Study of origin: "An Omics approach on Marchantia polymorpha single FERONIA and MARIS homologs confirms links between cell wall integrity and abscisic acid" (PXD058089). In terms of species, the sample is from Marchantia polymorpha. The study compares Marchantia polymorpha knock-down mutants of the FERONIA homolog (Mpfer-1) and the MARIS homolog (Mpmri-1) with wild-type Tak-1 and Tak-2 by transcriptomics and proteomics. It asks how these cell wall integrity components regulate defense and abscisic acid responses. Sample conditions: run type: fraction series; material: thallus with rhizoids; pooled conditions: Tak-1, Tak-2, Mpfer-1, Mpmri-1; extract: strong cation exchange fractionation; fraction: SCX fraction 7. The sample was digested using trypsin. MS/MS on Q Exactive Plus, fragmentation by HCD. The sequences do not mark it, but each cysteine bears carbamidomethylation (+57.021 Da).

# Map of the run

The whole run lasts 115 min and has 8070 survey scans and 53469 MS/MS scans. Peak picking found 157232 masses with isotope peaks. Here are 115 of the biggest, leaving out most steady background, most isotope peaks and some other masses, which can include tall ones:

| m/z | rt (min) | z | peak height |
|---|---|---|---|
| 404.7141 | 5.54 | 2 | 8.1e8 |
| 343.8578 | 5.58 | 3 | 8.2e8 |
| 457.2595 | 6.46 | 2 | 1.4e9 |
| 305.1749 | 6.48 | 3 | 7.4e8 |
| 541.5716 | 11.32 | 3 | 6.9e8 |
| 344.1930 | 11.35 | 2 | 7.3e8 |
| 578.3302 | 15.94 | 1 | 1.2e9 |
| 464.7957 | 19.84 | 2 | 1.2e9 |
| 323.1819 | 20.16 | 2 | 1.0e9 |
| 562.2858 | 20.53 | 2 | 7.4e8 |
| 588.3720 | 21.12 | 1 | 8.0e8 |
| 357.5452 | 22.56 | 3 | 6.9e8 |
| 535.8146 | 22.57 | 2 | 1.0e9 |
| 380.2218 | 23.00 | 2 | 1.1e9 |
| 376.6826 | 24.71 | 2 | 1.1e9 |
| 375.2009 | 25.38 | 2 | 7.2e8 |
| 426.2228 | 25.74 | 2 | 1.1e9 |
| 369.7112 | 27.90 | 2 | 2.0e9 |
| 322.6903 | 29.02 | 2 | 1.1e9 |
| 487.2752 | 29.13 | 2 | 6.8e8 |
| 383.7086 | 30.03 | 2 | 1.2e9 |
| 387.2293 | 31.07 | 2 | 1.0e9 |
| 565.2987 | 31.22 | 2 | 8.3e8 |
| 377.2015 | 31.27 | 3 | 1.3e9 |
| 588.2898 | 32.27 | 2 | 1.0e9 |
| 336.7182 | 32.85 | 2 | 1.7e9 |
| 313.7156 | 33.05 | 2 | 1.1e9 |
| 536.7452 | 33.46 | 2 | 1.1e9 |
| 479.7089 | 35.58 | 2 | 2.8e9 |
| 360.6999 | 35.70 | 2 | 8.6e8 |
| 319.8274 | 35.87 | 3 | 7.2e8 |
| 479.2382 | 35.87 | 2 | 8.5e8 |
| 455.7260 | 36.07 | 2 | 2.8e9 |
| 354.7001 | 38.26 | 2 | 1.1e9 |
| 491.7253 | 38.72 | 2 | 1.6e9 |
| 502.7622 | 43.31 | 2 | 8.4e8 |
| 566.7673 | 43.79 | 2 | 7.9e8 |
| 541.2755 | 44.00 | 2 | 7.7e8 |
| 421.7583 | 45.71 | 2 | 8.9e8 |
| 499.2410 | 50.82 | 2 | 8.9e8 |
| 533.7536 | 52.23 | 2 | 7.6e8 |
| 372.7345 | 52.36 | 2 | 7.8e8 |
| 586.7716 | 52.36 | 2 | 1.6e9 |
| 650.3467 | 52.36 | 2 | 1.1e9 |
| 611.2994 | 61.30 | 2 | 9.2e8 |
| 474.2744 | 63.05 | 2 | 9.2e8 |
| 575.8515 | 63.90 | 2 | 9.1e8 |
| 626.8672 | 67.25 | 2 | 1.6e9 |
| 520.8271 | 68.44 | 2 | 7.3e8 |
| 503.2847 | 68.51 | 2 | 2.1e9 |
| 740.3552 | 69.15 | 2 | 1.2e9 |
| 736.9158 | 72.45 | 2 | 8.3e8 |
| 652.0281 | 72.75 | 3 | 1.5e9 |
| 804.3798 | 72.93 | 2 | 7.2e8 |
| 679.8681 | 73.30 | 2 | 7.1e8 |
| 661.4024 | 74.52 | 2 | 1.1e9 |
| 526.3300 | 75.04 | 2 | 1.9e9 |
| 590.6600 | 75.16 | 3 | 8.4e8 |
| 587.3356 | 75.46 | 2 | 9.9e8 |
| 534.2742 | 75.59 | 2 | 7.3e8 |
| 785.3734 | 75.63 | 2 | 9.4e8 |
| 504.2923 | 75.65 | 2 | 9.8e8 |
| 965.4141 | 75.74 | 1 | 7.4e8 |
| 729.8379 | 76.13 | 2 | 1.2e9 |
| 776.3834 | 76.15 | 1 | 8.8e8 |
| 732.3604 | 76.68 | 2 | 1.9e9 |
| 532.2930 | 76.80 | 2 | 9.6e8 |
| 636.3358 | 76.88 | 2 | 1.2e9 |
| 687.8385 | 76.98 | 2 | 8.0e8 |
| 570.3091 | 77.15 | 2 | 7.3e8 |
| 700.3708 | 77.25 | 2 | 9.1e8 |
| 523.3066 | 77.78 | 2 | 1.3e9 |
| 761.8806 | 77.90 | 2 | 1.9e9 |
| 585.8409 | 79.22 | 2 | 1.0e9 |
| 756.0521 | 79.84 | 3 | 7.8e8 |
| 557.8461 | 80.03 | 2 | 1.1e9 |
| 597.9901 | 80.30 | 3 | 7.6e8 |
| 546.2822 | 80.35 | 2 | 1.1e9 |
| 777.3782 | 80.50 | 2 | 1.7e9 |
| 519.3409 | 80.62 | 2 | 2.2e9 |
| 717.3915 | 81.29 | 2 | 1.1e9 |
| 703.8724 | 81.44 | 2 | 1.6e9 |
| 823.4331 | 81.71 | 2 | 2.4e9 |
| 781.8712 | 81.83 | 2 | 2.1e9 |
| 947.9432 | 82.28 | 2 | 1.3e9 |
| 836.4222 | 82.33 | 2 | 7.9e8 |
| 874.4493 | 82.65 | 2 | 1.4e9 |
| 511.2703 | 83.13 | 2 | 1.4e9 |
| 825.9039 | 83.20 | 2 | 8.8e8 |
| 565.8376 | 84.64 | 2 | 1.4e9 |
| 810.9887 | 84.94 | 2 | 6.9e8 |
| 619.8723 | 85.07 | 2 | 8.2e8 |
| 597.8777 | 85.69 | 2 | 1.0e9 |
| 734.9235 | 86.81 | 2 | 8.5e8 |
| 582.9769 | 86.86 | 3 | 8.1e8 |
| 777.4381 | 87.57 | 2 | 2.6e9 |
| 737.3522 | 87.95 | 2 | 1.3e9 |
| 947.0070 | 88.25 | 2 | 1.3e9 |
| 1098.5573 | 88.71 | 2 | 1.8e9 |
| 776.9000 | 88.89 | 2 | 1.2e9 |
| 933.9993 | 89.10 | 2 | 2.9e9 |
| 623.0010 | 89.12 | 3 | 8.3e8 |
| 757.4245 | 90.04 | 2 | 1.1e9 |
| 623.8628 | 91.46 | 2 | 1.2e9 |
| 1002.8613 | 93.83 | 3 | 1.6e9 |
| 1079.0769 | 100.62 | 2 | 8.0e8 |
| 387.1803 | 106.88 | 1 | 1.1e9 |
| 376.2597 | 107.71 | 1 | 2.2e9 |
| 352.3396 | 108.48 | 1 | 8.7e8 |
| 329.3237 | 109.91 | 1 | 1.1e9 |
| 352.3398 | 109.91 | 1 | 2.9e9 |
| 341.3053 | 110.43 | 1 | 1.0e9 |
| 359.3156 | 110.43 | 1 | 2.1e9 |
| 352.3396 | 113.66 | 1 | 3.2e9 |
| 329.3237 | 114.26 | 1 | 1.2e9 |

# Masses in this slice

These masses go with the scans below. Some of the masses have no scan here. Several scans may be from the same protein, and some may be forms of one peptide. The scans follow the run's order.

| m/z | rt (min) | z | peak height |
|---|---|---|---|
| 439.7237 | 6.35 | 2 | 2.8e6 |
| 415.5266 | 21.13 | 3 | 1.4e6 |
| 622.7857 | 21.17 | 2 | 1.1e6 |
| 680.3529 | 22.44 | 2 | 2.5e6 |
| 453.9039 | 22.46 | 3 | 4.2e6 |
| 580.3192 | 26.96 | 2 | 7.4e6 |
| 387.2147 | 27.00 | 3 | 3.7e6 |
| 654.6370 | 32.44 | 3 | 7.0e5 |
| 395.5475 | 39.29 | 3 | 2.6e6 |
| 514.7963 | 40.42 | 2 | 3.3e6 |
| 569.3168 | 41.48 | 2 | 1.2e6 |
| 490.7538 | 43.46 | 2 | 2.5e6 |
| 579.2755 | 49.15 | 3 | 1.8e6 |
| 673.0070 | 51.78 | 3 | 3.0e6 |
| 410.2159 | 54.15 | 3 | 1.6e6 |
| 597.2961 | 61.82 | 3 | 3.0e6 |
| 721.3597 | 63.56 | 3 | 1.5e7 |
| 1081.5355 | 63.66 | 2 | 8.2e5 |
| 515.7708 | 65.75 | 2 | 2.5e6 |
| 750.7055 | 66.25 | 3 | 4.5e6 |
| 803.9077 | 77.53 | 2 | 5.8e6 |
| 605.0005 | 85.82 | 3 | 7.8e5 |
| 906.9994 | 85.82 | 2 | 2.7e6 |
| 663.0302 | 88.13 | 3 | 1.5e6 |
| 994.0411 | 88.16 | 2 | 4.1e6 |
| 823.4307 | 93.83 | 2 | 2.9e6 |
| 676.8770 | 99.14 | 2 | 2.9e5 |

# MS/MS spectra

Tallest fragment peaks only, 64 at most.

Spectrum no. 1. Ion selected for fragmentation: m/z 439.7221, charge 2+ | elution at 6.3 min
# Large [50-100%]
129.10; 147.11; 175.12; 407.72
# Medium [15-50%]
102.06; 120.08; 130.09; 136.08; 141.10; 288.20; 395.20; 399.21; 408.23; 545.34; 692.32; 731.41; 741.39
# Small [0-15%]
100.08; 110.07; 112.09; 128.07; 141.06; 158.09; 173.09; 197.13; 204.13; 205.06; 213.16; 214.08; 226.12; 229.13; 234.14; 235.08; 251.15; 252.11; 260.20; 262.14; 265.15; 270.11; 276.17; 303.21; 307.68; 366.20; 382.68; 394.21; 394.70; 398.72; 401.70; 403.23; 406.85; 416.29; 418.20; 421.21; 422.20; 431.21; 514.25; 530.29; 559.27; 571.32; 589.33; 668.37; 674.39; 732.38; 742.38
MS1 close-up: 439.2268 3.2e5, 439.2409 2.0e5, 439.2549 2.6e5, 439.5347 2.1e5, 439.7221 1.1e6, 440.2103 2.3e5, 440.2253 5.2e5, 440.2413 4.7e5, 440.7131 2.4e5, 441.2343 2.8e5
Candidates:
  M(+15.99)GEELKR, probability 0.90
Source protein: CRM domain-containing protein (Mp_3g06280, A0AAF6AXZ3)
Interpreted peaks:
175.12 y1
303.21 y2
416.29 y3
545.34 y4
674.39 y5
731.41 y6
366.20 y6++
205.06 b2
158.09 y1-NH3
141.06 b2-CH4SO
270.11 b3-CH4SO
407.72 prec-CH4SO++
431.21 prec-NH3++
102.06 imm(E)
112.09 imm(R-NH3)

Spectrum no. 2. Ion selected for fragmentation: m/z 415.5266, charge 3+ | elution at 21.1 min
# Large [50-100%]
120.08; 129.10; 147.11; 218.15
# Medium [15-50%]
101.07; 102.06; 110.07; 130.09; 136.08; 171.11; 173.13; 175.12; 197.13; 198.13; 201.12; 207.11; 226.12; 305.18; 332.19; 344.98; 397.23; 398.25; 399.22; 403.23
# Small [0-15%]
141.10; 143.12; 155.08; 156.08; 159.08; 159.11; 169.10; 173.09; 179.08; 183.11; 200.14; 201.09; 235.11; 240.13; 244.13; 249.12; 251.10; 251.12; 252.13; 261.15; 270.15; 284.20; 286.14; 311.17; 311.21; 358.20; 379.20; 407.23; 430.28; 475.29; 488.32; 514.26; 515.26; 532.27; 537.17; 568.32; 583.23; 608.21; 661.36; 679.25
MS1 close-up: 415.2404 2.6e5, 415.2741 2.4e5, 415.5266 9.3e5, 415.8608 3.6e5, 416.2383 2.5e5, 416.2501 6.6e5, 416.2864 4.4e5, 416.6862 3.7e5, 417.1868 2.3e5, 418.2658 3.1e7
Candidates:
  NGFHDAAEAANK, probability 0.90
Source protein: 3-methyl-2-oxobutanoate hydroxymethyltransferase (Mp_6g02560, A0AAF6BMT7)
Interpreted peaks:
147.11 y1
261.15 y2
332.19 y3
403.23 y4
532.27 y5
129.10 y1-H2O
130.09 y1-NH3
244.13 y2-NH3
514.26 y5-H2O
102.06 imm(E)
110.07 imm(H)
120.08 imm(F)

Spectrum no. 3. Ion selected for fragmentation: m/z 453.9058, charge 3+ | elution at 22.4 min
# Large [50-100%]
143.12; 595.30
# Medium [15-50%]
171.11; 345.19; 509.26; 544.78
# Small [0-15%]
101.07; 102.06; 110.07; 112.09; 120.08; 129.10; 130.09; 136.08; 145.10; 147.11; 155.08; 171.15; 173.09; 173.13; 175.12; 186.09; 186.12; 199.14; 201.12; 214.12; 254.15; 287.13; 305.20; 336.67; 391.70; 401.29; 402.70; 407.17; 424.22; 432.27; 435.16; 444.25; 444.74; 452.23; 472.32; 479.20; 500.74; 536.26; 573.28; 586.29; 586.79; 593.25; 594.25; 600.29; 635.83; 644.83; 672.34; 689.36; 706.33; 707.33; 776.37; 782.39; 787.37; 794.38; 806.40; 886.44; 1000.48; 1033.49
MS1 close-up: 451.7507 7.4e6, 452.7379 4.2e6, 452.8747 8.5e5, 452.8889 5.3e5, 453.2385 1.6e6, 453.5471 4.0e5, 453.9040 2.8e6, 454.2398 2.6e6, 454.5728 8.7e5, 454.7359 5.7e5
Candidates:
  AVTANVDQETRR, probability 0.99
Source protein: Uncharacterized protein (AXG93_2584s1590, A0A176VJG6)
Interpreted peaks:
175.12 y1
432.27 y3
689.36 y5
345.19 y5++
402.70 y6++
452.23 y7++
509.26 y8++
544.78 y9++
595.30 y10++
644.83 y11++
171.11 b2
672.34 y5-NH3
336.67 y5-NH3++
787.37 y6-NH3
886.44 y7-NH3
1000.48 y8-NH3
500.74 y8-NH3++
536.26 y9-NH3++
586.29 y10-H2O++
586.79 y10-NH3++
635.83 y11-H2O++
254.15 b3-H2O
143.12 a2
145.10 int. TA-CO
155.08 int. TA-H2O
173.09 int. TA
173.13 int. VT-CO
186.09 int. AN
186.12 int. NV-CO
201.12 int. VT
214.12 int. NV
287.13 int. TAN
101.07 imm(Q)
102.06 imm(E)
112.09 imm(R-NH3)

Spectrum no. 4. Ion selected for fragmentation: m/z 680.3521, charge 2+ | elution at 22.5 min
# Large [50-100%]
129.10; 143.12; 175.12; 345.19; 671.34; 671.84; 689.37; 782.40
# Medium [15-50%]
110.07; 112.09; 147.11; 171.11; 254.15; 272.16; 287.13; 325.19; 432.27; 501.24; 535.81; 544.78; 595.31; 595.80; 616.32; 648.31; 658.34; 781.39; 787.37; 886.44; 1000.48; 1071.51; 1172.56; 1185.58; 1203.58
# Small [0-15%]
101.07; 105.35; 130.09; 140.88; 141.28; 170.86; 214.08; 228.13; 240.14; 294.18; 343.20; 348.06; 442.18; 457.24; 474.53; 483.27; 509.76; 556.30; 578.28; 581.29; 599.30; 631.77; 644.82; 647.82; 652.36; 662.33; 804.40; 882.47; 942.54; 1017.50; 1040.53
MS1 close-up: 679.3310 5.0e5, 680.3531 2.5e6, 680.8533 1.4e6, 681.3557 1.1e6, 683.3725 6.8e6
The same neutral mass as scan 3, in a different charge state and at about the same time. The peaks in common include that scan's b2, y1, y3, y5, y9++, y10++ and y11++.
Candidates:
  AVTANVDQETRR, probability 0.99
Source protein: Uncharacterized protein (AXG93_2584s1590, A0A176VJG6)
Interpreted peaks:
175.12 y1
432.27 y3
689.37 y5
804.40 y6
1017.50 y8
544.78 y9++
595.31 y10++
644.82 y11++
171.11 b2
272.16 b3
343.20 b4
457.24 b5
556.30 b6
671.34 b7
1185.58 b11
787.37 y6-NH3
886.44 y7-NH3
1000.48 y8-NH3
1071.51 y9-NH3
1172.56 y10-NH3
254.15 b3-H2O
325.19 b4-H2O
781.39 b8-H2O
143.12 a2
671.84 prec-NH3++
287.13 int. TAN
101.07 imm(Q)
112.09 imm(R-NH3)

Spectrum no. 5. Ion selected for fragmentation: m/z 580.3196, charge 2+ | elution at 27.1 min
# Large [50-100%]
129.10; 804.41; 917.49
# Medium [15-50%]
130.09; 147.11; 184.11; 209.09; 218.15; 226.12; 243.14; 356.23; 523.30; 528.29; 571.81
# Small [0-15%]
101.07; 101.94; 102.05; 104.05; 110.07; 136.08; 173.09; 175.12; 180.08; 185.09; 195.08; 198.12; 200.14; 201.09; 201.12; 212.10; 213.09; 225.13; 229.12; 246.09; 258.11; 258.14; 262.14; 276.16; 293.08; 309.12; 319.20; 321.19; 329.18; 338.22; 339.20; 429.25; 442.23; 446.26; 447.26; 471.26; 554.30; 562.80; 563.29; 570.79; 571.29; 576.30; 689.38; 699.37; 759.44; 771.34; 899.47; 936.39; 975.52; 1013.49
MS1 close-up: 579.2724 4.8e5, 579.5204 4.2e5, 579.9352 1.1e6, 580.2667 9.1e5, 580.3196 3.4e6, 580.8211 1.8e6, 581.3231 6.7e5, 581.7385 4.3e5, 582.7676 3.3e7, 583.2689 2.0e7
Candidates:
  NKLDLEQTAK, probability 0.99
Source protein: CRM domain-containing protein (Mp_3g06280, A0AAF6AXZ3)
Interpreted peaks:
147.11 y1
218.15 y2
319.20 y3
447.26 y4
576.30 y5
689.38 y6
804.41 y7
917.49 y8
523.30 y9++
243.14 b2
356.23 b3
471.26 b4
129.10 y1-H2O
130.09 y1-NH3
200.14 y2-H2O
201.12 y2-NH3
429.25 y4-H2O
225.13 b2-H2O
226.12 b2-NH3
338.22 b3-H2O
339.20 b3-NH3
571.81 prec-NH3++
173.09 int. TA
229.12 int. LD
258.11 int. EQ
101.07 imm(Q)
102.05 imm(E)

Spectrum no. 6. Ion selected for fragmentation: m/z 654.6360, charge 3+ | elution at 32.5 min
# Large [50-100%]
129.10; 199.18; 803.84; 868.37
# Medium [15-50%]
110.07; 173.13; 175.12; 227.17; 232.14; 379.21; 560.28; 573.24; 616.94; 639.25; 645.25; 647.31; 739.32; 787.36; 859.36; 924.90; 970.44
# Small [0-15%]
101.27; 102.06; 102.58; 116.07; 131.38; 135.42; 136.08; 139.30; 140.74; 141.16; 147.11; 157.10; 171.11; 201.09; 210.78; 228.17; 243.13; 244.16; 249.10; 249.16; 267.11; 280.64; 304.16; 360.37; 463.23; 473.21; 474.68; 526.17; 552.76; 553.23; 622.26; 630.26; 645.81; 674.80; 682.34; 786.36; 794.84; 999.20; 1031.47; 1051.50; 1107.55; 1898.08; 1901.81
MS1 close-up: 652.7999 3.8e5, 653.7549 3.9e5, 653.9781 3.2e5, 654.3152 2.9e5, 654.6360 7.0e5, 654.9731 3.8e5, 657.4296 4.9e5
Candidates:
  LLEEEEDEKREEEER, probability 0.99
Source protein: Stress response protein NST1 (Mp_4g05400, A0AAF6B6M4)
Interpreted peaks:
175.12 y1
304.16 y2
552.76 y8++
674.80 y10++
739.32 y11++
803.84 y12++
868.37 y13++
924.90 y14++
616.94 y14+++
227.17 b2
794.84 y12-H2O++
859.36 y13-H2O++
199.18 a2
102.06 imm(E)

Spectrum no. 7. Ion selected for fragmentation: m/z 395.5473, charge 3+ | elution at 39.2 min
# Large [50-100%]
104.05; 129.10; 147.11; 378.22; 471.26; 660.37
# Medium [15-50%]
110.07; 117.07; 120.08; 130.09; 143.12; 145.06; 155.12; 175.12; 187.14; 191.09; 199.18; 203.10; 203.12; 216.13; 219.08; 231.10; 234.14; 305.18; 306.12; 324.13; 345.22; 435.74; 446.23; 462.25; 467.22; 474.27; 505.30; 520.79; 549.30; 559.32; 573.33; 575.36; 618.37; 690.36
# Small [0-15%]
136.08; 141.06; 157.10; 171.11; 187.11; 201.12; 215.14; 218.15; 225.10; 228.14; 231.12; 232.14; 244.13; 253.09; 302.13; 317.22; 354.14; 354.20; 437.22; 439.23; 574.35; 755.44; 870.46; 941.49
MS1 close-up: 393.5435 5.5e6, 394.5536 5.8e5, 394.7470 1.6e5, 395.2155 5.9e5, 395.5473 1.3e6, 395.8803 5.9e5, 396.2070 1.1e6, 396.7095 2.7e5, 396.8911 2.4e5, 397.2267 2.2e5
Candidates:
  SGVADHISIASK, probability 0.99
Source protein: UDP-3-O-[3-hydroxymyristoyl] glucosamine N-acyltransferase non-repeat region domain-containing protein (AXG93_1618s1060, A0A176VN44)
Interpreted peaks:
147.11 y1
234.14 y2
305.18 y3
505.30 y5
618.37 y6
755.44 y7
378.22 y7++
435.74 y8++
941.49 y9
471.26 y9++
520.79 y10++
549.30 y11++
145.06 b2
244.13 b3
129.10 y1-H2O
130.09 y1-NH3
201.12 y4-NH3++
462.25 y9-H2O++
117.07 a2
216.13 a3
228.14 int. GVA
324.13 int. ADH
437.22 int. ADHI
110.07 imm(H)
Probably co-isolated: MSVEIGR, charge 2, m/z 396.21; its peaks: y1 175.12, b2 219.08, y2 232.14, y3 345.22, y4 474.27, y5 573.33, y6 660.37

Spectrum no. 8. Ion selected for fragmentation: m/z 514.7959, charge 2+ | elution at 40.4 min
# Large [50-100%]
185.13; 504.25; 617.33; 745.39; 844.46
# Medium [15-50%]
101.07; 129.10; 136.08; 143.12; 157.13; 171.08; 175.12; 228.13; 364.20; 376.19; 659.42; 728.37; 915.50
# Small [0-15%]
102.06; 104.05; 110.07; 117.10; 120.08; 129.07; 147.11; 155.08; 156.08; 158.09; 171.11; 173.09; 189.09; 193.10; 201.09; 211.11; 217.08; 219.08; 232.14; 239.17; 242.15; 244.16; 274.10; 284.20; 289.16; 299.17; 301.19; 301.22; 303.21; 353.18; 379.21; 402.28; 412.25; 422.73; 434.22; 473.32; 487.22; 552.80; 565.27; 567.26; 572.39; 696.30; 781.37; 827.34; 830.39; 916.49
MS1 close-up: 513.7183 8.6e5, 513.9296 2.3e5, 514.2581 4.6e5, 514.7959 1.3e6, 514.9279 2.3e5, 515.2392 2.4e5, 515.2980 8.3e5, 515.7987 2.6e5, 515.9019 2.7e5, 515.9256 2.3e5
Candidates:
  LAVQLQSNR, probability 0.99
Source protein: Uncharacterized protein (AXG93_436s1200, A0A176VBK4)
Interpreted peaks:
175.12 y1
289.16 y2
376.19 y3
504.25 y4
617.33 y5
745.39 y6
844.46 y7
422.73 y7++
915.50 y8
185.13 b2
284.20 b3
412.25 b4
158.09 y1-NH3
487.22 y4-NH3
728.37 y6-NH3
364.20 y6-H2O++
157.13 a2
143.12 int. AV-CO
171.11 int. AV
228.13 int. VQ
242.15 int. QL
299.17 int. AVQ
101.07 imm(Q)

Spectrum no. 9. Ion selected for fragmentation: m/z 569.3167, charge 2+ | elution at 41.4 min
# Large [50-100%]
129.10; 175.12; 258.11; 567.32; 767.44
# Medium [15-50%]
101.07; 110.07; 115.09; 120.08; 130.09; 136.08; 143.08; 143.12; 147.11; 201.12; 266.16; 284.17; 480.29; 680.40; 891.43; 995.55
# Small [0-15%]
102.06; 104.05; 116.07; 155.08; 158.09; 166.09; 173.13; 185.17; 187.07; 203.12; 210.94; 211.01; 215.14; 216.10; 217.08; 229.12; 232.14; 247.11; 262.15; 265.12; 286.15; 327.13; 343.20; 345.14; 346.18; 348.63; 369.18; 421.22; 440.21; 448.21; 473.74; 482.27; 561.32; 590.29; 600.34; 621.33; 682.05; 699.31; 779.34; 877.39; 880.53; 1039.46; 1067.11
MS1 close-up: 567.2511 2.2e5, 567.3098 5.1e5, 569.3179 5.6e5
Candidates:
  AADLSISPVHK, probability 0.99
Source protein: DNA ligase (Mp_1g15320, A0AAF6AQF3)
Interpreted peaks:
147.11 y1
284.17 y2
480.29 y4
567.32 y5
680.40 y6
767.44 y7
880.53 y8
995.55 y9
143.08 b2
258.11 b3
129.10 y1-H2O
130.09 y1-NH3
266.16 y2-H2O
440.21 b5-H2O
115.09 a2
173.13 int. LS-CO
187.07 int. AD
201.12 int. LS
229.12 int. DL
421.22 int. SPVH
110.07 imm(H)

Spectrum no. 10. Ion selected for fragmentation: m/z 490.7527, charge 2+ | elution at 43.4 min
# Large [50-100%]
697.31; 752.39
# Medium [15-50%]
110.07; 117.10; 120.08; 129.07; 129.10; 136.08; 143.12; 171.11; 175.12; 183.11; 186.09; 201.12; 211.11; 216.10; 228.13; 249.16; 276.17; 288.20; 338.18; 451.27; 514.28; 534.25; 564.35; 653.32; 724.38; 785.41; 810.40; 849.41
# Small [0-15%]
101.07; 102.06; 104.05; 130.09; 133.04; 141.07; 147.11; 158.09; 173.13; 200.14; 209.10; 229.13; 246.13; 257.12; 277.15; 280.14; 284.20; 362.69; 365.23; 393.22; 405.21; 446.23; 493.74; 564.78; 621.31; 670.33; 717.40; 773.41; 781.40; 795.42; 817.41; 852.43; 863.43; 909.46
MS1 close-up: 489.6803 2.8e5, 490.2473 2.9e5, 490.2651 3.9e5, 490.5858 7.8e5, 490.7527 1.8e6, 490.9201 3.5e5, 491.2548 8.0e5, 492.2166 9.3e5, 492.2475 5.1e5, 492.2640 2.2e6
Candidates:
  AGGACLIYR, probability 0.99
Source protein: CRM domain-containing protein (Mp_3g06280, A0AAF6AXZ3)
Interpreted peaks:
175.12 y1
338.18 y2
451.27 y3
564.35 y4
724.38 y5
362.69 y5++
795.42 y6
852.43 y7
909.46 y8
129.07 b2
186.09 b3
257.12 b4
101.07 a2
158.09 a3
229.13 a4
133.04 imm(C(cam))
136.08 imm(Y)

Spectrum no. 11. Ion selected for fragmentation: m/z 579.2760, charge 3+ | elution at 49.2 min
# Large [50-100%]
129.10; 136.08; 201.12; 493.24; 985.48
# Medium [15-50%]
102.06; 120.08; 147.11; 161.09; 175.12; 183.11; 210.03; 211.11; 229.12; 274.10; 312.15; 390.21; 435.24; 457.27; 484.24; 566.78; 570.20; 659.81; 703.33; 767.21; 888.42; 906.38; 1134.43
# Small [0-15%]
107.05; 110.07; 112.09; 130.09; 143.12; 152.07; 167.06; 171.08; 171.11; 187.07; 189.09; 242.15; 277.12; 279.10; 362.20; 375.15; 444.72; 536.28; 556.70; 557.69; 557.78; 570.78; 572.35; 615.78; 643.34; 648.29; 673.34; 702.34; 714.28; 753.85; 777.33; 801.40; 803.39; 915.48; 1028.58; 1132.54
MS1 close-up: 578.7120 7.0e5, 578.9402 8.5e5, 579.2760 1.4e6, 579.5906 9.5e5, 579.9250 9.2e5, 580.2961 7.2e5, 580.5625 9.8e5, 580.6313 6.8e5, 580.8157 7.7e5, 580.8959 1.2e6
Candidates:
  EVTSGEFPSGAHTPYR isolated at M+1, probability 0.99
Source protein: 3-methyl-2-oxobutanoate hydroxymethyltransferase (Mp_6g02560, A0AAF6BMT7)
Interpreted peaks:
175.12 y1
435.24 y3
536.28 y4
673.34 y5
801.40 y7
888.42 y8
444.72 y8++
985.48 y9
493.24 y9++
1132.54 y10
566.78 y10++
659.81 y12++
703.33 y13++
753.85 y14++
803.39 y15++
229.12 b2
484.24 y9-H2O++
557.78 y10-H2O++
211.11 b2-H2O
312.15 b3-H2O
102.06 a1
201.12 a2
161.09 int. TS-CO
171.08 int. TS-H2O
187.07 int. GE
189.09 int. TS
274.10 int. SGE
277.12 int. EF
375.15 int. TSGE
110.07 imm(H)
112.09 imm(R-NH3)
120.08 imm(F)
136.08 imm(Y)

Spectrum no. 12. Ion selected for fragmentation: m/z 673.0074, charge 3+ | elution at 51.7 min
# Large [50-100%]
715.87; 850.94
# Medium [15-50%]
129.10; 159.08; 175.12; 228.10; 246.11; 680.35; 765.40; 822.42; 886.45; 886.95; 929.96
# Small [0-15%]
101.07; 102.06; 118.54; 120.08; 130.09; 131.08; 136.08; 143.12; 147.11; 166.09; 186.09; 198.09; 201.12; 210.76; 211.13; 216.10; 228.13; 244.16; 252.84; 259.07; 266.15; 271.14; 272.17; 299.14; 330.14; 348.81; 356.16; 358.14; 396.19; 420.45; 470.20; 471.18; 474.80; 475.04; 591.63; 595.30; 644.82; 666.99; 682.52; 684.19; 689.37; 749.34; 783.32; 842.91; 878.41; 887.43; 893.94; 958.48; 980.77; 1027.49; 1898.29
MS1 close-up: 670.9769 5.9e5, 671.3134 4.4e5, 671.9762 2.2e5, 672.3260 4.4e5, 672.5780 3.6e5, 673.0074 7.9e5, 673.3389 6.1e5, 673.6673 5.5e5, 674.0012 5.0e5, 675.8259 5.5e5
Relative to scan 3, the neutral mass is about 657.30 Da heavier. The peaks in common include scan 3's y1, y5, y10++ and y11++.
Candidates:
  TGSAGNVAAVTANVDQETRR, probability 0.99
Source protein: Uncharacterized protein (AXG93_2584s1590, A0A176VJG6)
Interpreted peaks:
175.12 y1
689.37 y5
595.30 y10++
644.82 y11++
680.35 y12++
715.87 y13++
765.40 y14++
822.42 y15++
850.94 y16++
886.45 y17++
929.96 y18++
958.48 y19++
159.08 b2
246.11 b3
228.10 b3-H2O
299.14 b4-H2O
356.16 b5-H2O
470.20 b6-H2O
471.18 b6-NH3
131.08 a2
186.09 int. AN
198.09 int. GSA-H2O
201.12 int. VT
216.10 int. GSA
271.14 int. GNV
330.14 int. SAGN
101.07 imm(Q)
102.06 imm(E)
886.95 y17++ 13C

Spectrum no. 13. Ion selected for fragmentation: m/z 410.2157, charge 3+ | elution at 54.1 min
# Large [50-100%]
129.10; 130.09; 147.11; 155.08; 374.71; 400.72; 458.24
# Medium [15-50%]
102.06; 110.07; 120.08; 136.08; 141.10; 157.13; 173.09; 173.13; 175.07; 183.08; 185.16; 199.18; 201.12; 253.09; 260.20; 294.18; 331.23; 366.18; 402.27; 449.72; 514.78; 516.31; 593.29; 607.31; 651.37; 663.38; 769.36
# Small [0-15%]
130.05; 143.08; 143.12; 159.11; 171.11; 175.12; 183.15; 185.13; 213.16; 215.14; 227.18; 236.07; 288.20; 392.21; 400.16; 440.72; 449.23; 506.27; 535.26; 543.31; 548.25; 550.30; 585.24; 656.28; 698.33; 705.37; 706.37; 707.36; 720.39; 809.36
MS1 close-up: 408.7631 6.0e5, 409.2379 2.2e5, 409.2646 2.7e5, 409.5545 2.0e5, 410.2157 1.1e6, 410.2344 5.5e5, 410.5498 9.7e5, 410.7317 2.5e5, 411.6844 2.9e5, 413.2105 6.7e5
Candidates:
  EALDHFNAALK, probability 0.99
Source protein: Uncharacterized protein (AXG93_436s1200, A0A176VBK4)
Interpreted peaks:
147.11 y1
260.20 y2
331.23 y3
402.27 y4
516.31 y5
663.38 y6
400.72 y7++
458.24 y8++
514.78 y9++
550.30 y10++
129.10 y1-H2O
130.09 y1-NH3
392.21 y7-NH3++
449.23 y8-H2O++
449.72 y8-NH3++
506.27 y9-NH3++
183.08 b2-H2O
548.25 b5-H2O
809.36 b7-H2O
102.06 a1
173.09 a2
143.08 int. AA
157.13 int. AL-CO
185.13 int. AL
253.09 int. DH
366.18 int. LDH
400.16 int. DHF
110.07 imm(H)
120.08 imm(F)

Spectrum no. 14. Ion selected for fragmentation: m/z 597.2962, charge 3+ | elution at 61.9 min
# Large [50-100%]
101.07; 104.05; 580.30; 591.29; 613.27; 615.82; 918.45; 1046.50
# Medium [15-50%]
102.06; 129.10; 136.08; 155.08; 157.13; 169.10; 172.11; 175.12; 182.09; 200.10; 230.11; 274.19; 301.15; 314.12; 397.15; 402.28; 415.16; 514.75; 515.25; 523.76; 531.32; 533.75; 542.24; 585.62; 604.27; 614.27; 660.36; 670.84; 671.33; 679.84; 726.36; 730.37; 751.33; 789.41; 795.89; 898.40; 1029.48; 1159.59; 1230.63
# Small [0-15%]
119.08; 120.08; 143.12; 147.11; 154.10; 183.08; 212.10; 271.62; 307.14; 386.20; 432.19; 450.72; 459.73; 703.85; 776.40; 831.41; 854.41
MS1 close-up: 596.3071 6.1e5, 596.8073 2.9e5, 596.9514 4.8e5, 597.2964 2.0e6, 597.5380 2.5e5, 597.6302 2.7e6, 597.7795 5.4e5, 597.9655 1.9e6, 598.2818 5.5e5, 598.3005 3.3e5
Candidates:
  QAMTQALQEEEEKVR, probability 0.99
Source protein: CRM domain-containing protein (Mp_3g06280, A0AAF6AXZ3)
Interpreted peaks:
175.12 y1
274.19 y2
402.28 y3
531.32 y4
660.36 y5
789.41 y6
918.45 y7
459.73 y7++
1046.50 y8
523.76 y8++
1159.59 y9
580.30 y9++
1230.63 y10
615.82 y10++
679.84 y11++
730.37 y12++
795.89 y13++
831.41 y14++
200.10 b2
432.19 b4
386.20 y6-H2O++
450.72 y7-H2O++
1029.48 y8-NH3
514.75 y8-H2O++
515.25 y8-NH3++
670.84 y11-H2O++
671.33 y11-NH3++
182.09 b2-H2O
183.08 b2-NH3
314.12 b3-NH3
415.16 b4-NH3
542.24 b5-H2O
613.27 b6-H2O
726.36 b7-H2O
854.41 b8-H2O
101.07 a1
172.11 a2
591.29 prec-H2O+++
212.10 int. TQ-H2O
230.11 int. TQ
301.15 int. TQA
102.06 imm(E)
104.05 imm(M)

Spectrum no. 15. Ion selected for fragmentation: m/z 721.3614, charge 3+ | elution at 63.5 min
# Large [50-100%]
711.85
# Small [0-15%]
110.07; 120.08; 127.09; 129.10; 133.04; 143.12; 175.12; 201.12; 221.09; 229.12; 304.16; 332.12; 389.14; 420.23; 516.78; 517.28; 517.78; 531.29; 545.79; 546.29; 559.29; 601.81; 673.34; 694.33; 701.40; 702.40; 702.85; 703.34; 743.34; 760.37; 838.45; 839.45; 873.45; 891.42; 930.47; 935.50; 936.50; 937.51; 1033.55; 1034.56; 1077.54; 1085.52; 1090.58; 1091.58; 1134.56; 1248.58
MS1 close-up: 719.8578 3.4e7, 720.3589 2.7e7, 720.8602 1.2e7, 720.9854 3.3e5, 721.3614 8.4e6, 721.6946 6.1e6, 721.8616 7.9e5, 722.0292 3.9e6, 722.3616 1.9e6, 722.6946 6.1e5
Candidates:
  EVTDKPVCVGFGISNGQQAR, probability 0.90
Source protein: Uncharacterized protein (AXG93_2584s1590, A0A176VJG6)
Interpreted peaks:
175.12 y1
559.29 y5
673.34 y6
760.37 y7
873.45 y8
930.47 y9
1077.54 y10
1134.56 y11
229.12 b2
1085.52 b10
743.34 y7-NH3
201.12 a2
120.08 imm(F)
133.04 imm(C(cam))

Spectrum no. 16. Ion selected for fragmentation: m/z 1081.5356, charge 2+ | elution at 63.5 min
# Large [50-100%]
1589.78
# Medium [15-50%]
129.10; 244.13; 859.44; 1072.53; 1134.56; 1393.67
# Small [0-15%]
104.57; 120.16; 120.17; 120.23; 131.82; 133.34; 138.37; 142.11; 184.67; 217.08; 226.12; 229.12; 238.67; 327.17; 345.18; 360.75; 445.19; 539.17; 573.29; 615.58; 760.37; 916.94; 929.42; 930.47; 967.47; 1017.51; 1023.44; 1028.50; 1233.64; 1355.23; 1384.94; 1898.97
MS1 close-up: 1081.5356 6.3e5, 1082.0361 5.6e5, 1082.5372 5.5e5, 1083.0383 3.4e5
Same neutral mass as scan 15, at another charge and at about the same time. Recurring here: scan 15's b2, y7, y9 and y11.
Candidates:
  EVTDKPVCVGFGISNGQQAR, probability 0.90
Source protein: Uncharacterized protein (AXG93_2584s1590, A0A176VJG6)
Interpreted peaks:
760.37 y7
930.47 y9
1134.56 y11
1233.64 y12
1393.67 y13
1589.78 y15
859.44 y16++
916.94 y17++
967.47 y18++
229.12 b2
445.19 b4
573.29 b5
929.42 b8
1028.50 b9
1072.53 prec-H2O++
217.08 int. TD
244.13 int. DK
327.17 int. TDK-H2O
345.18 int. TDK

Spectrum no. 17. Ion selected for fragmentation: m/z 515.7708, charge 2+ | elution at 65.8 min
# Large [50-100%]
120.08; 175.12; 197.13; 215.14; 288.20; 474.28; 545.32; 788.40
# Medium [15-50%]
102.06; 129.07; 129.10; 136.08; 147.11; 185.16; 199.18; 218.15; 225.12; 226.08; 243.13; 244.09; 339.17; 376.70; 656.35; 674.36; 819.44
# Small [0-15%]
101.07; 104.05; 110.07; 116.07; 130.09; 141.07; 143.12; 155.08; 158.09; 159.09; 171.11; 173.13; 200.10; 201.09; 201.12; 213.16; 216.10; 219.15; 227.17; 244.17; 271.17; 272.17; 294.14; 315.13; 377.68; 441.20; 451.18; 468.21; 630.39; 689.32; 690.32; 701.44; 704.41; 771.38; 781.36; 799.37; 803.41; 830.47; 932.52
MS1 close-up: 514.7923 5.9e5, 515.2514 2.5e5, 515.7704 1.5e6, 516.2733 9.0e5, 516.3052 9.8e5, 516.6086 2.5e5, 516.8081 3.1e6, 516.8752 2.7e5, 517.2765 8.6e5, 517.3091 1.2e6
Candidates:
  ELNEAWLR, probability 0.99
Source protein: C-terminal of Roc (COR) domain-containing protein (AXG93_2958s1020, A0A176VFK0)
Interpreted peaks:
175.12 y1
288.20 y2
474.28 y3
545.32 y4
674.36 y5
788.40 y6
243.13 b2
158.09 y1-NH3
271.17 y2-NH3
656.35 y5-H2O
771.38 y6-NH3
225.12 b2-H2O
339.17 b3-H2O
468.21 b4-H2O
102.06 a1
215.14 a2
201.09 int. EA
216.10 int. NE-CO
226.08 int. NE-H2O
244.09 int. NE
315.13 int. NEA
159.09 imm(W)

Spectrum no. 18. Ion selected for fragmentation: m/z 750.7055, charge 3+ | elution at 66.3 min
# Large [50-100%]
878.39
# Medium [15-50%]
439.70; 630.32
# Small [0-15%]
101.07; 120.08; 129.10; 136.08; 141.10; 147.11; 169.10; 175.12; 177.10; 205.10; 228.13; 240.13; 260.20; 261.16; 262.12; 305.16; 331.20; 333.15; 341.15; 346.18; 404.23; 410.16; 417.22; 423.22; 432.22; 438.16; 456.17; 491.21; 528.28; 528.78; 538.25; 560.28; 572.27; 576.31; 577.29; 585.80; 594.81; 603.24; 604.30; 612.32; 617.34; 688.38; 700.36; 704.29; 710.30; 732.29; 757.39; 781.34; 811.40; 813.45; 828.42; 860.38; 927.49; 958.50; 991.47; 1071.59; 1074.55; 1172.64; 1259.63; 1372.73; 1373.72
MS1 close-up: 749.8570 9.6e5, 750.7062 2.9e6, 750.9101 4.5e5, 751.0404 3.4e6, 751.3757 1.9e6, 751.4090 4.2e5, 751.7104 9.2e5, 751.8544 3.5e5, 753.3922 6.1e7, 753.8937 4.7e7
Candidates:
  GFGAVQKPTTSNAIPAGDDFEK, probability 0.99
Source protein: Uncharacterized protein (AXG93_436s1200, A0A176VBK4)
Interpreted peaks:
147.11 y1
423.22 y3
538.25 y4
710.30 y6
781.34 y7
878.39 y8
439.70 y8++
991.47 y9
205.10 b2
262.12 b3
333.15 b4
432.22 b5
560.28 b6
688.38 b7
1074.55 b11
594.81 b12++
1259.63 b13
630.32 b13++
1372.73 b14
129.10 y1-H2O
860.38 y8-H2O
528.78 b11-H2O++
585.80 b12-H2O++
177.10 a2
305.16 a4
404.23 a5
141.10 int. PA-CO
169.10 int. PA
228.13 int. VQ
341.15 int. PAGD
456.17 int. PAGDD
603.24 int. PAGDDF
101.07 imm(Q)
120.08 imm(F)
1373.72 b14 13C

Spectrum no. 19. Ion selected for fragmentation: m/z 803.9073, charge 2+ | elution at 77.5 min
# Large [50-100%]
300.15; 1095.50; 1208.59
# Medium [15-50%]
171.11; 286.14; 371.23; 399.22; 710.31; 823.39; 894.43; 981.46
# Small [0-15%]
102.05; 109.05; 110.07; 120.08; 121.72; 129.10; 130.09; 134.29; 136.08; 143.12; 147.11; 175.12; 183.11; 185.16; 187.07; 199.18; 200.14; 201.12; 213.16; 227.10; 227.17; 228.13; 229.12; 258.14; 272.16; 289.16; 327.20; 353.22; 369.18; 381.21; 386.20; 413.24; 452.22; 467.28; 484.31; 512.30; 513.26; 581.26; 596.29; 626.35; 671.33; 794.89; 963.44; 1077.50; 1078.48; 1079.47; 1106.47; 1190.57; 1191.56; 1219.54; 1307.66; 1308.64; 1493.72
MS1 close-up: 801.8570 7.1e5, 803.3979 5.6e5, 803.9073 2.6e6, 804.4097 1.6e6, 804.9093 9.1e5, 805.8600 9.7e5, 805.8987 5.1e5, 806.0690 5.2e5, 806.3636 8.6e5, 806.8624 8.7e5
Candidates:
  IGEVINSALEEYNR, probability 0.99
Source protein: 3-methyl-2-oxobutanoate hydroxymethyltransferase (Mp_6g02560, A0AAF6BMT7)
Interpreted peaks:
175.12 y1
289.16 y2
452.22 y3
581.26 y4
710.31 y5
823.39 y6
894.43 y7
981.46 y8
1095.50 y9
1208.59 y10
1307.66 y11
1493.72 y13
171.11 b2
300.15 b3
399.22 b4
512.30 b5
626.35 b6
963.44 y8-H2O
1077.50 y9-H2O
1078.48 y9-NH3
1190.57 y10-H2O
1191.56 y10-NH3
596.29 y10-NH3++
381.21 b4-H2O
143.12 a2
272.16 a3
371.23 a4
484.31 a5
185.16 int. VI-CO
187.07 int. GE
200.14 int. IN-CO
201.12 int. EV-CO
213.16 int. VI
228.13 int. IN
229.12 int. EV
286.14 int. GEV
327.20 int. VIN
386.20 int. INSA
102.05 imm(E)
136.08 imm(Y)

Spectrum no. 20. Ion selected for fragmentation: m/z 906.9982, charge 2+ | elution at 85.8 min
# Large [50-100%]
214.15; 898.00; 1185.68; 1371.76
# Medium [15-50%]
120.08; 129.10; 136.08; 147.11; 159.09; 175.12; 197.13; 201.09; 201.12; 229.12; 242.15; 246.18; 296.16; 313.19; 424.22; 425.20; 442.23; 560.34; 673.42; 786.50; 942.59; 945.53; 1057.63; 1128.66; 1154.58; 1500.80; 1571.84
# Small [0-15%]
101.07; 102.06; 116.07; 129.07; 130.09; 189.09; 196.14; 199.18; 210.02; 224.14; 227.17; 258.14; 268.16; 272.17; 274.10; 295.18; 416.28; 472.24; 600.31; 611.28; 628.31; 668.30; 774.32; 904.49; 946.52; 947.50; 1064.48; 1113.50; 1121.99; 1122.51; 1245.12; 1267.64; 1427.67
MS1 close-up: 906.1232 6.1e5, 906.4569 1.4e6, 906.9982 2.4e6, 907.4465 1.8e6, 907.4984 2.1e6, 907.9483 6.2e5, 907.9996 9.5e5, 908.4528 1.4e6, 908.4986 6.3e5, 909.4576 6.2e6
Candidates:
  QIAEWGADGVIIGSAVVK, probability 0.99
Source protein: Uncharacterized protein (AXG93_2584s1590, A0A176VJG6)
Interpreted peaks:
147.11 y1
246.18 y2
416.28 y4
560.34 y6
673.42 y7
786.50 y8
942.59 y10
1057.63 y11
1128.66 y12
1185.68 y13
1371.76 y14
1500.80 y15
1571.84 y16
242.15 b2
313.19 b3
442.23 b4
628.31 b5
129.10 y1-H2O
130.09 y1-NH3
224.14 b2-H2O
295.18 b3-H2O
296.16 b3-NH3
424.22 b4-H2O
425.20 b4-NH3
611.28 b5-NH3
668.30 b6-NH3
101.07 a1
214.15 a2
600.31 a5
129.07 int. GA
199.18 int. II-CO
201.09 int. AE
227.17 int. II
258.14 int. IGS
102.06 imm(E)
159.09 imm(W)

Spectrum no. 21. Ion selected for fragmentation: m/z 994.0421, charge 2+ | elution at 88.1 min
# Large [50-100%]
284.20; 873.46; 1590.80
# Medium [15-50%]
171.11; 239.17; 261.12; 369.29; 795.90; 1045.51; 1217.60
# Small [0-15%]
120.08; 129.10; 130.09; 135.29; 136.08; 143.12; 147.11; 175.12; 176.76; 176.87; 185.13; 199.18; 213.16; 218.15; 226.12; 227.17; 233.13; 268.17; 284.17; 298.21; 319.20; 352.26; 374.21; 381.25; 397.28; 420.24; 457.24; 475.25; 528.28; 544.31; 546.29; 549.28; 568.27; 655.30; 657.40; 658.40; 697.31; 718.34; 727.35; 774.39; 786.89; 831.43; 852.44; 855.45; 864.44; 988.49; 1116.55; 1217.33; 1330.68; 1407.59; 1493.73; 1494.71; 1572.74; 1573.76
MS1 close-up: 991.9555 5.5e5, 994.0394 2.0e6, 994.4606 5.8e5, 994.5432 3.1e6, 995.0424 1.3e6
Candidates:
  VALIPYLTAGDPNLETTAK, probability 0.99
Source protein: Uncharacterized protein (AXG93_2584s1590, A0A176VJG6)
Interpreted peaks:
147.11 y1
218.15 y2
319.20 y3
420.24 y4
549.28 y5
873.46 y8
988.49 y9
1045.51 y10
1116.55 y11
1217.60 y12
1330.68 y13
1590.80 y15
795.90 y15++
852.44 y16++
171.11 b2
284.20 b3
397.28 b4
657.40 b6
129.10 y1-H2O
130.09 y1-NH3
855.45 y8-H2O
1573.76 y15-NH3
786.89 y15-H2O++
143.12 a2
369.29 a4
185.13 int. AL
199.18 int. LI-CO
227.17 int. LI
233.13 int. PY-CO
261.12 int. PY
298.21 int. ALI
374.21 int. IPY
475.25 int. PYLT
546.29 int. PYLTA
136.08 imm(Y)

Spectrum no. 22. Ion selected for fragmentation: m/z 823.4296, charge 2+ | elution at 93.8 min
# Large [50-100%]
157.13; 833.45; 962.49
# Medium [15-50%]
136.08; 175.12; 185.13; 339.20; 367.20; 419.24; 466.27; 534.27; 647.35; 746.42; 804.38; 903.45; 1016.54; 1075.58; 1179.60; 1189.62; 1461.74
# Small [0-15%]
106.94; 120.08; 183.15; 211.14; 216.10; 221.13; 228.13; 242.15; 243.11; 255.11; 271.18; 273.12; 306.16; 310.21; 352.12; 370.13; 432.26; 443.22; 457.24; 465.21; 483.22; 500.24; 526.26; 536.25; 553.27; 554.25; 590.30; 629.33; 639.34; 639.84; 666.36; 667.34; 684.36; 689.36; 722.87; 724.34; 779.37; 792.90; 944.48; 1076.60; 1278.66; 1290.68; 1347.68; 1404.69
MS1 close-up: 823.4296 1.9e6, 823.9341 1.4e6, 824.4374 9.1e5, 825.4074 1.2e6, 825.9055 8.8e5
Candidates:
  ALGGGTNLESVLDLMR, probability 0.99
Source protein: Uncharacterized protein (AXG93_2584s1590, A0A176VJG6)
Interpreted peaks:
175.12 y1
306.16 y2
419.24 y3
534.27 y4
647.35 y5
746.42 y6
833.45 y7
962.49 y8
1075.58 y9
1189.62 y10
1290.68 y11
1461.74 y14
185.13 b2
242.15 b3
457.24 b6
684.36 b8
944.48 y8-H2O
553.27 b7-H2O
554.25 b7-NH3
666.36 b8-H2O
667.34 b8-NH3
157.13 a2
216.10 int. TN
228.13 int. NL
255.11 int. GTN-H2O
273.12 int. GTN

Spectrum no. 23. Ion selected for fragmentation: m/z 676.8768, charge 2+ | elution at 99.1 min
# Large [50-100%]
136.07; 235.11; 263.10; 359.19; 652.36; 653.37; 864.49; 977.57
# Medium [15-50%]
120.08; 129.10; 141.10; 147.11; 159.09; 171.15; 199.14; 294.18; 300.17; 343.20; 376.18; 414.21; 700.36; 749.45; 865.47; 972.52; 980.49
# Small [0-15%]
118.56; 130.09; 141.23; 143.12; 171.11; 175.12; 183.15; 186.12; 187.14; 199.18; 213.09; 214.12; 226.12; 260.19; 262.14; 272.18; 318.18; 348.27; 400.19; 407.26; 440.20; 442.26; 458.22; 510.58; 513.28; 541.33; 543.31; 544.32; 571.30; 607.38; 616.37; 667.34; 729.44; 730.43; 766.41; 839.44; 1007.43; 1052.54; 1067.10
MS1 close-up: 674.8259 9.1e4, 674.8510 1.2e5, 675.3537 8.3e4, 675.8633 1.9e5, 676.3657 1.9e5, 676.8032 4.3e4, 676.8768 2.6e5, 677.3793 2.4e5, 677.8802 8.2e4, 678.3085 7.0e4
Candidates:
  DFLLDAATVIFK, probability 0.99
Source protein: Stress response protein NST1 (Mp_4g05400, A0AAF6B6M4)
Interpreted peaks:
147.11 y1
294.18 y2
407.26 y3
607.38 y5
749.45 y7
864.49 y8
977.57 y9
263.10 b2
376.18 b3
129.10 y1-H2O
130.09 y1-NH3
235.11 a2
343.20 int. AATV
120.08 imm(F)
Probably co-isolated: VVATAVVSDTINEIQEVLK, charge 3, m/z 676.71; its peaks: b2 199.14, y2 260.19, b5 442.26, b6 541.33, y5 616.37, y6 729.44

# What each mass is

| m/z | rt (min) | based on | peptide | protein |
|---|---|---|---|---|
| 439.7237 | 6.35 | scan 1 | M(+15.99)GEELKR | CRM domain-containing protein (A0AAF6AXZ3) |
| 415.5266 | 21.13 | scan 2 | NGFHDAAEAANK | 3-methyl-2-oxobutanoate hydroxymethyltransferase (A0AAF6BMT7) |
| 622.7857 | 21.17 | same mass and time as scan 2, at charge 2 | NGFHDAAEAANK | 3-methyl-2-oxobutanoate hydroxymethyltransferase (A0AAF6BMT7) |
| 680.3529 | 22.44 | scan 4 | AVTANVDQETRR | Uncharacterized protein (A0A176VJG6) |
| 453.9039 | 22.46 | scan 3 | AVTANVDQETRR | Uncharacterized protein (A0A176VJG6) |
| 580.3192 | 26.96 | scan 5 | NKLDLEQTAK | CRM domain-containing protein (A0AAF6AXZ3) |
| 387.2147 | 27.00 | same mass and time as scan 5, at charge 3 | NKLDLEQTAK | CRM domain-containing protein (A0AAF6AXZ3) |
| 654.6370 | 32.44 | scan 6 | LLEEEEDEKREEEER | Stress response protein NST1 (A0AAF6B6M4) |
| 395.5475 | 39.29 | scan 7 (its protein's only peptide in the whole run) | SGVADHISIASK | UDP-3-O-[3-hydroxymyristoyl] glucosamine N-acyltransferase non-repeat region domain-containing protein (A0A176VN44) (rests on one peptide) |
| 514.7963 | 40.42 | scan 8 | LAVQLQSNR | Uncharacterized protein (A0A176VBK4) |
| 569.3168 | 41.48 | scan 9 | AADLSISPVHK | DNA ligase (A0AAF6AQF3) |
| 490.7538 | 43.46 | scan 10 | AGGACLIYR | CRM domain-containing protein (A0AAF6AXZ3) |
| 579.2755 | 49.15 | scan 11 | EVTSGEFPSGAHTPYR isolated at M+1 | 3-methyl-2-oxobutanoate hydroxymethyltransferase (A0AAF6BMT7) |
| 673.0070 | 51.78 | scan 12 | TGSAGNVAAVTANVDQETRR | Uncharacterized protein (A0A176VJG6) |
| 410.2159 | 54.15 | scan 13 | EALDHFNAALK | Uncharacterized protein (A0A176VBK4) |
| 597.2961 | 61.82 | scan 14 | QAMTQALQEEEEKVR | CRM domain-containing protein (A0AAF6AXZ3) |
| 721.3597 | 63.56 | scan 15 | EVTDKPVCVGFGISNGQQAR | Uncharacterized protein (A0A176VJG6) |
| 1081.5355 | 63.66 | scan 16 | EVTDKPVCVGFGISNGQQAR | Uncharacterized protein (A0A176VJG6) |
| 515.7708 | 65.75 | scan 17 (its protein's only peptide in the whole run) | ELNEAWLR | C-terminal of Roc (COR) domain-containing protein (A0A176VFK0) (rests on one peptide) |
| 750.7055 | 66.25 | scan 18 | GFGAVQKPTTSNAIPAGDDFEK | Uncharacterized protein (A0A176VBK4) |
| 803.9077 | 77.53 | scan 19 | IGEVINSALEEYNR | 3-methyl-2-oxobutanoate hydroxymethyltransferase (A0AAF6BMT7) |
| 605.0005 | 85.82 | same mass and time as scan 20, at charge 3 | QIAEWGADGVIIGSAVVK | Uncharacterized protein (A0A176VJG6) |
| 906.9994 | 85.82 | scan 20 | QIAEWGADGVIIGSAVVK | Uncharacterized protein (A0A176VJG6) |
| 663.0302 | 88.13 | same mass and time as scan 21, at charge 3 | VALIPYLTAGDPNLETTAK | Uncharacterized protein (A0A176VJG6) |
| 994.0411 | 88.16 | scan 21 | VALIPYLTAGDPNLETTAK | Uncharacterized protein (A0A176VJG6) |
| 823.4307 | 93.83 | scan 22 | ALGGGTNLESVLDLMR | Uncharacterized protein (A0A176VJG6) |
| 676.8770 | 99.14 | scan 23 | DFLLDAATVIFK | Stress response protein NST1 (A0AAF6B6M4) |

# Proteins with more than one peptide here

- Scans 1, 5, 10 and 14: 4 peptides of CRM domain-containing protein (Mp_3g06280, A0AAF6AXZ3). These scans cover residues 637-645, 830-836, 871-885 and 1035-1044 of its 1430 residues.
- Scans 2, 11 and 19: 3 peptides of 3-methyl-2-oxobutanoate hydroxymethyltransferase (Mp_6g02560, A0AAF6BMT7). These scans cover residues 327-356 and 372-383 of its 401 residues.
- Scans 3, 4, 12, 15, 16, 20, 21 and 22: 6 peptides of Uncharacterized protein (AXG93_2584s1590, A0A176VJG6). These scans cover residues 74-93, 107-125, 161-176 and 291-328 of its 359 residues.
- Scans 6 and 23: 2 peptides of Stress response protein NST1 (Mp_4g05400, A0AAF6B6M4). These scans cover residues 464-475 and 523-537 of its 1422 residues.
- Scans 8, 13 and 18: 3 peptides of Uncharacterized protein (AXG93_436s1200, A0A176VBK4). These scans cover residues 103-113, 324-332 and 394-415 of its 1064 residues.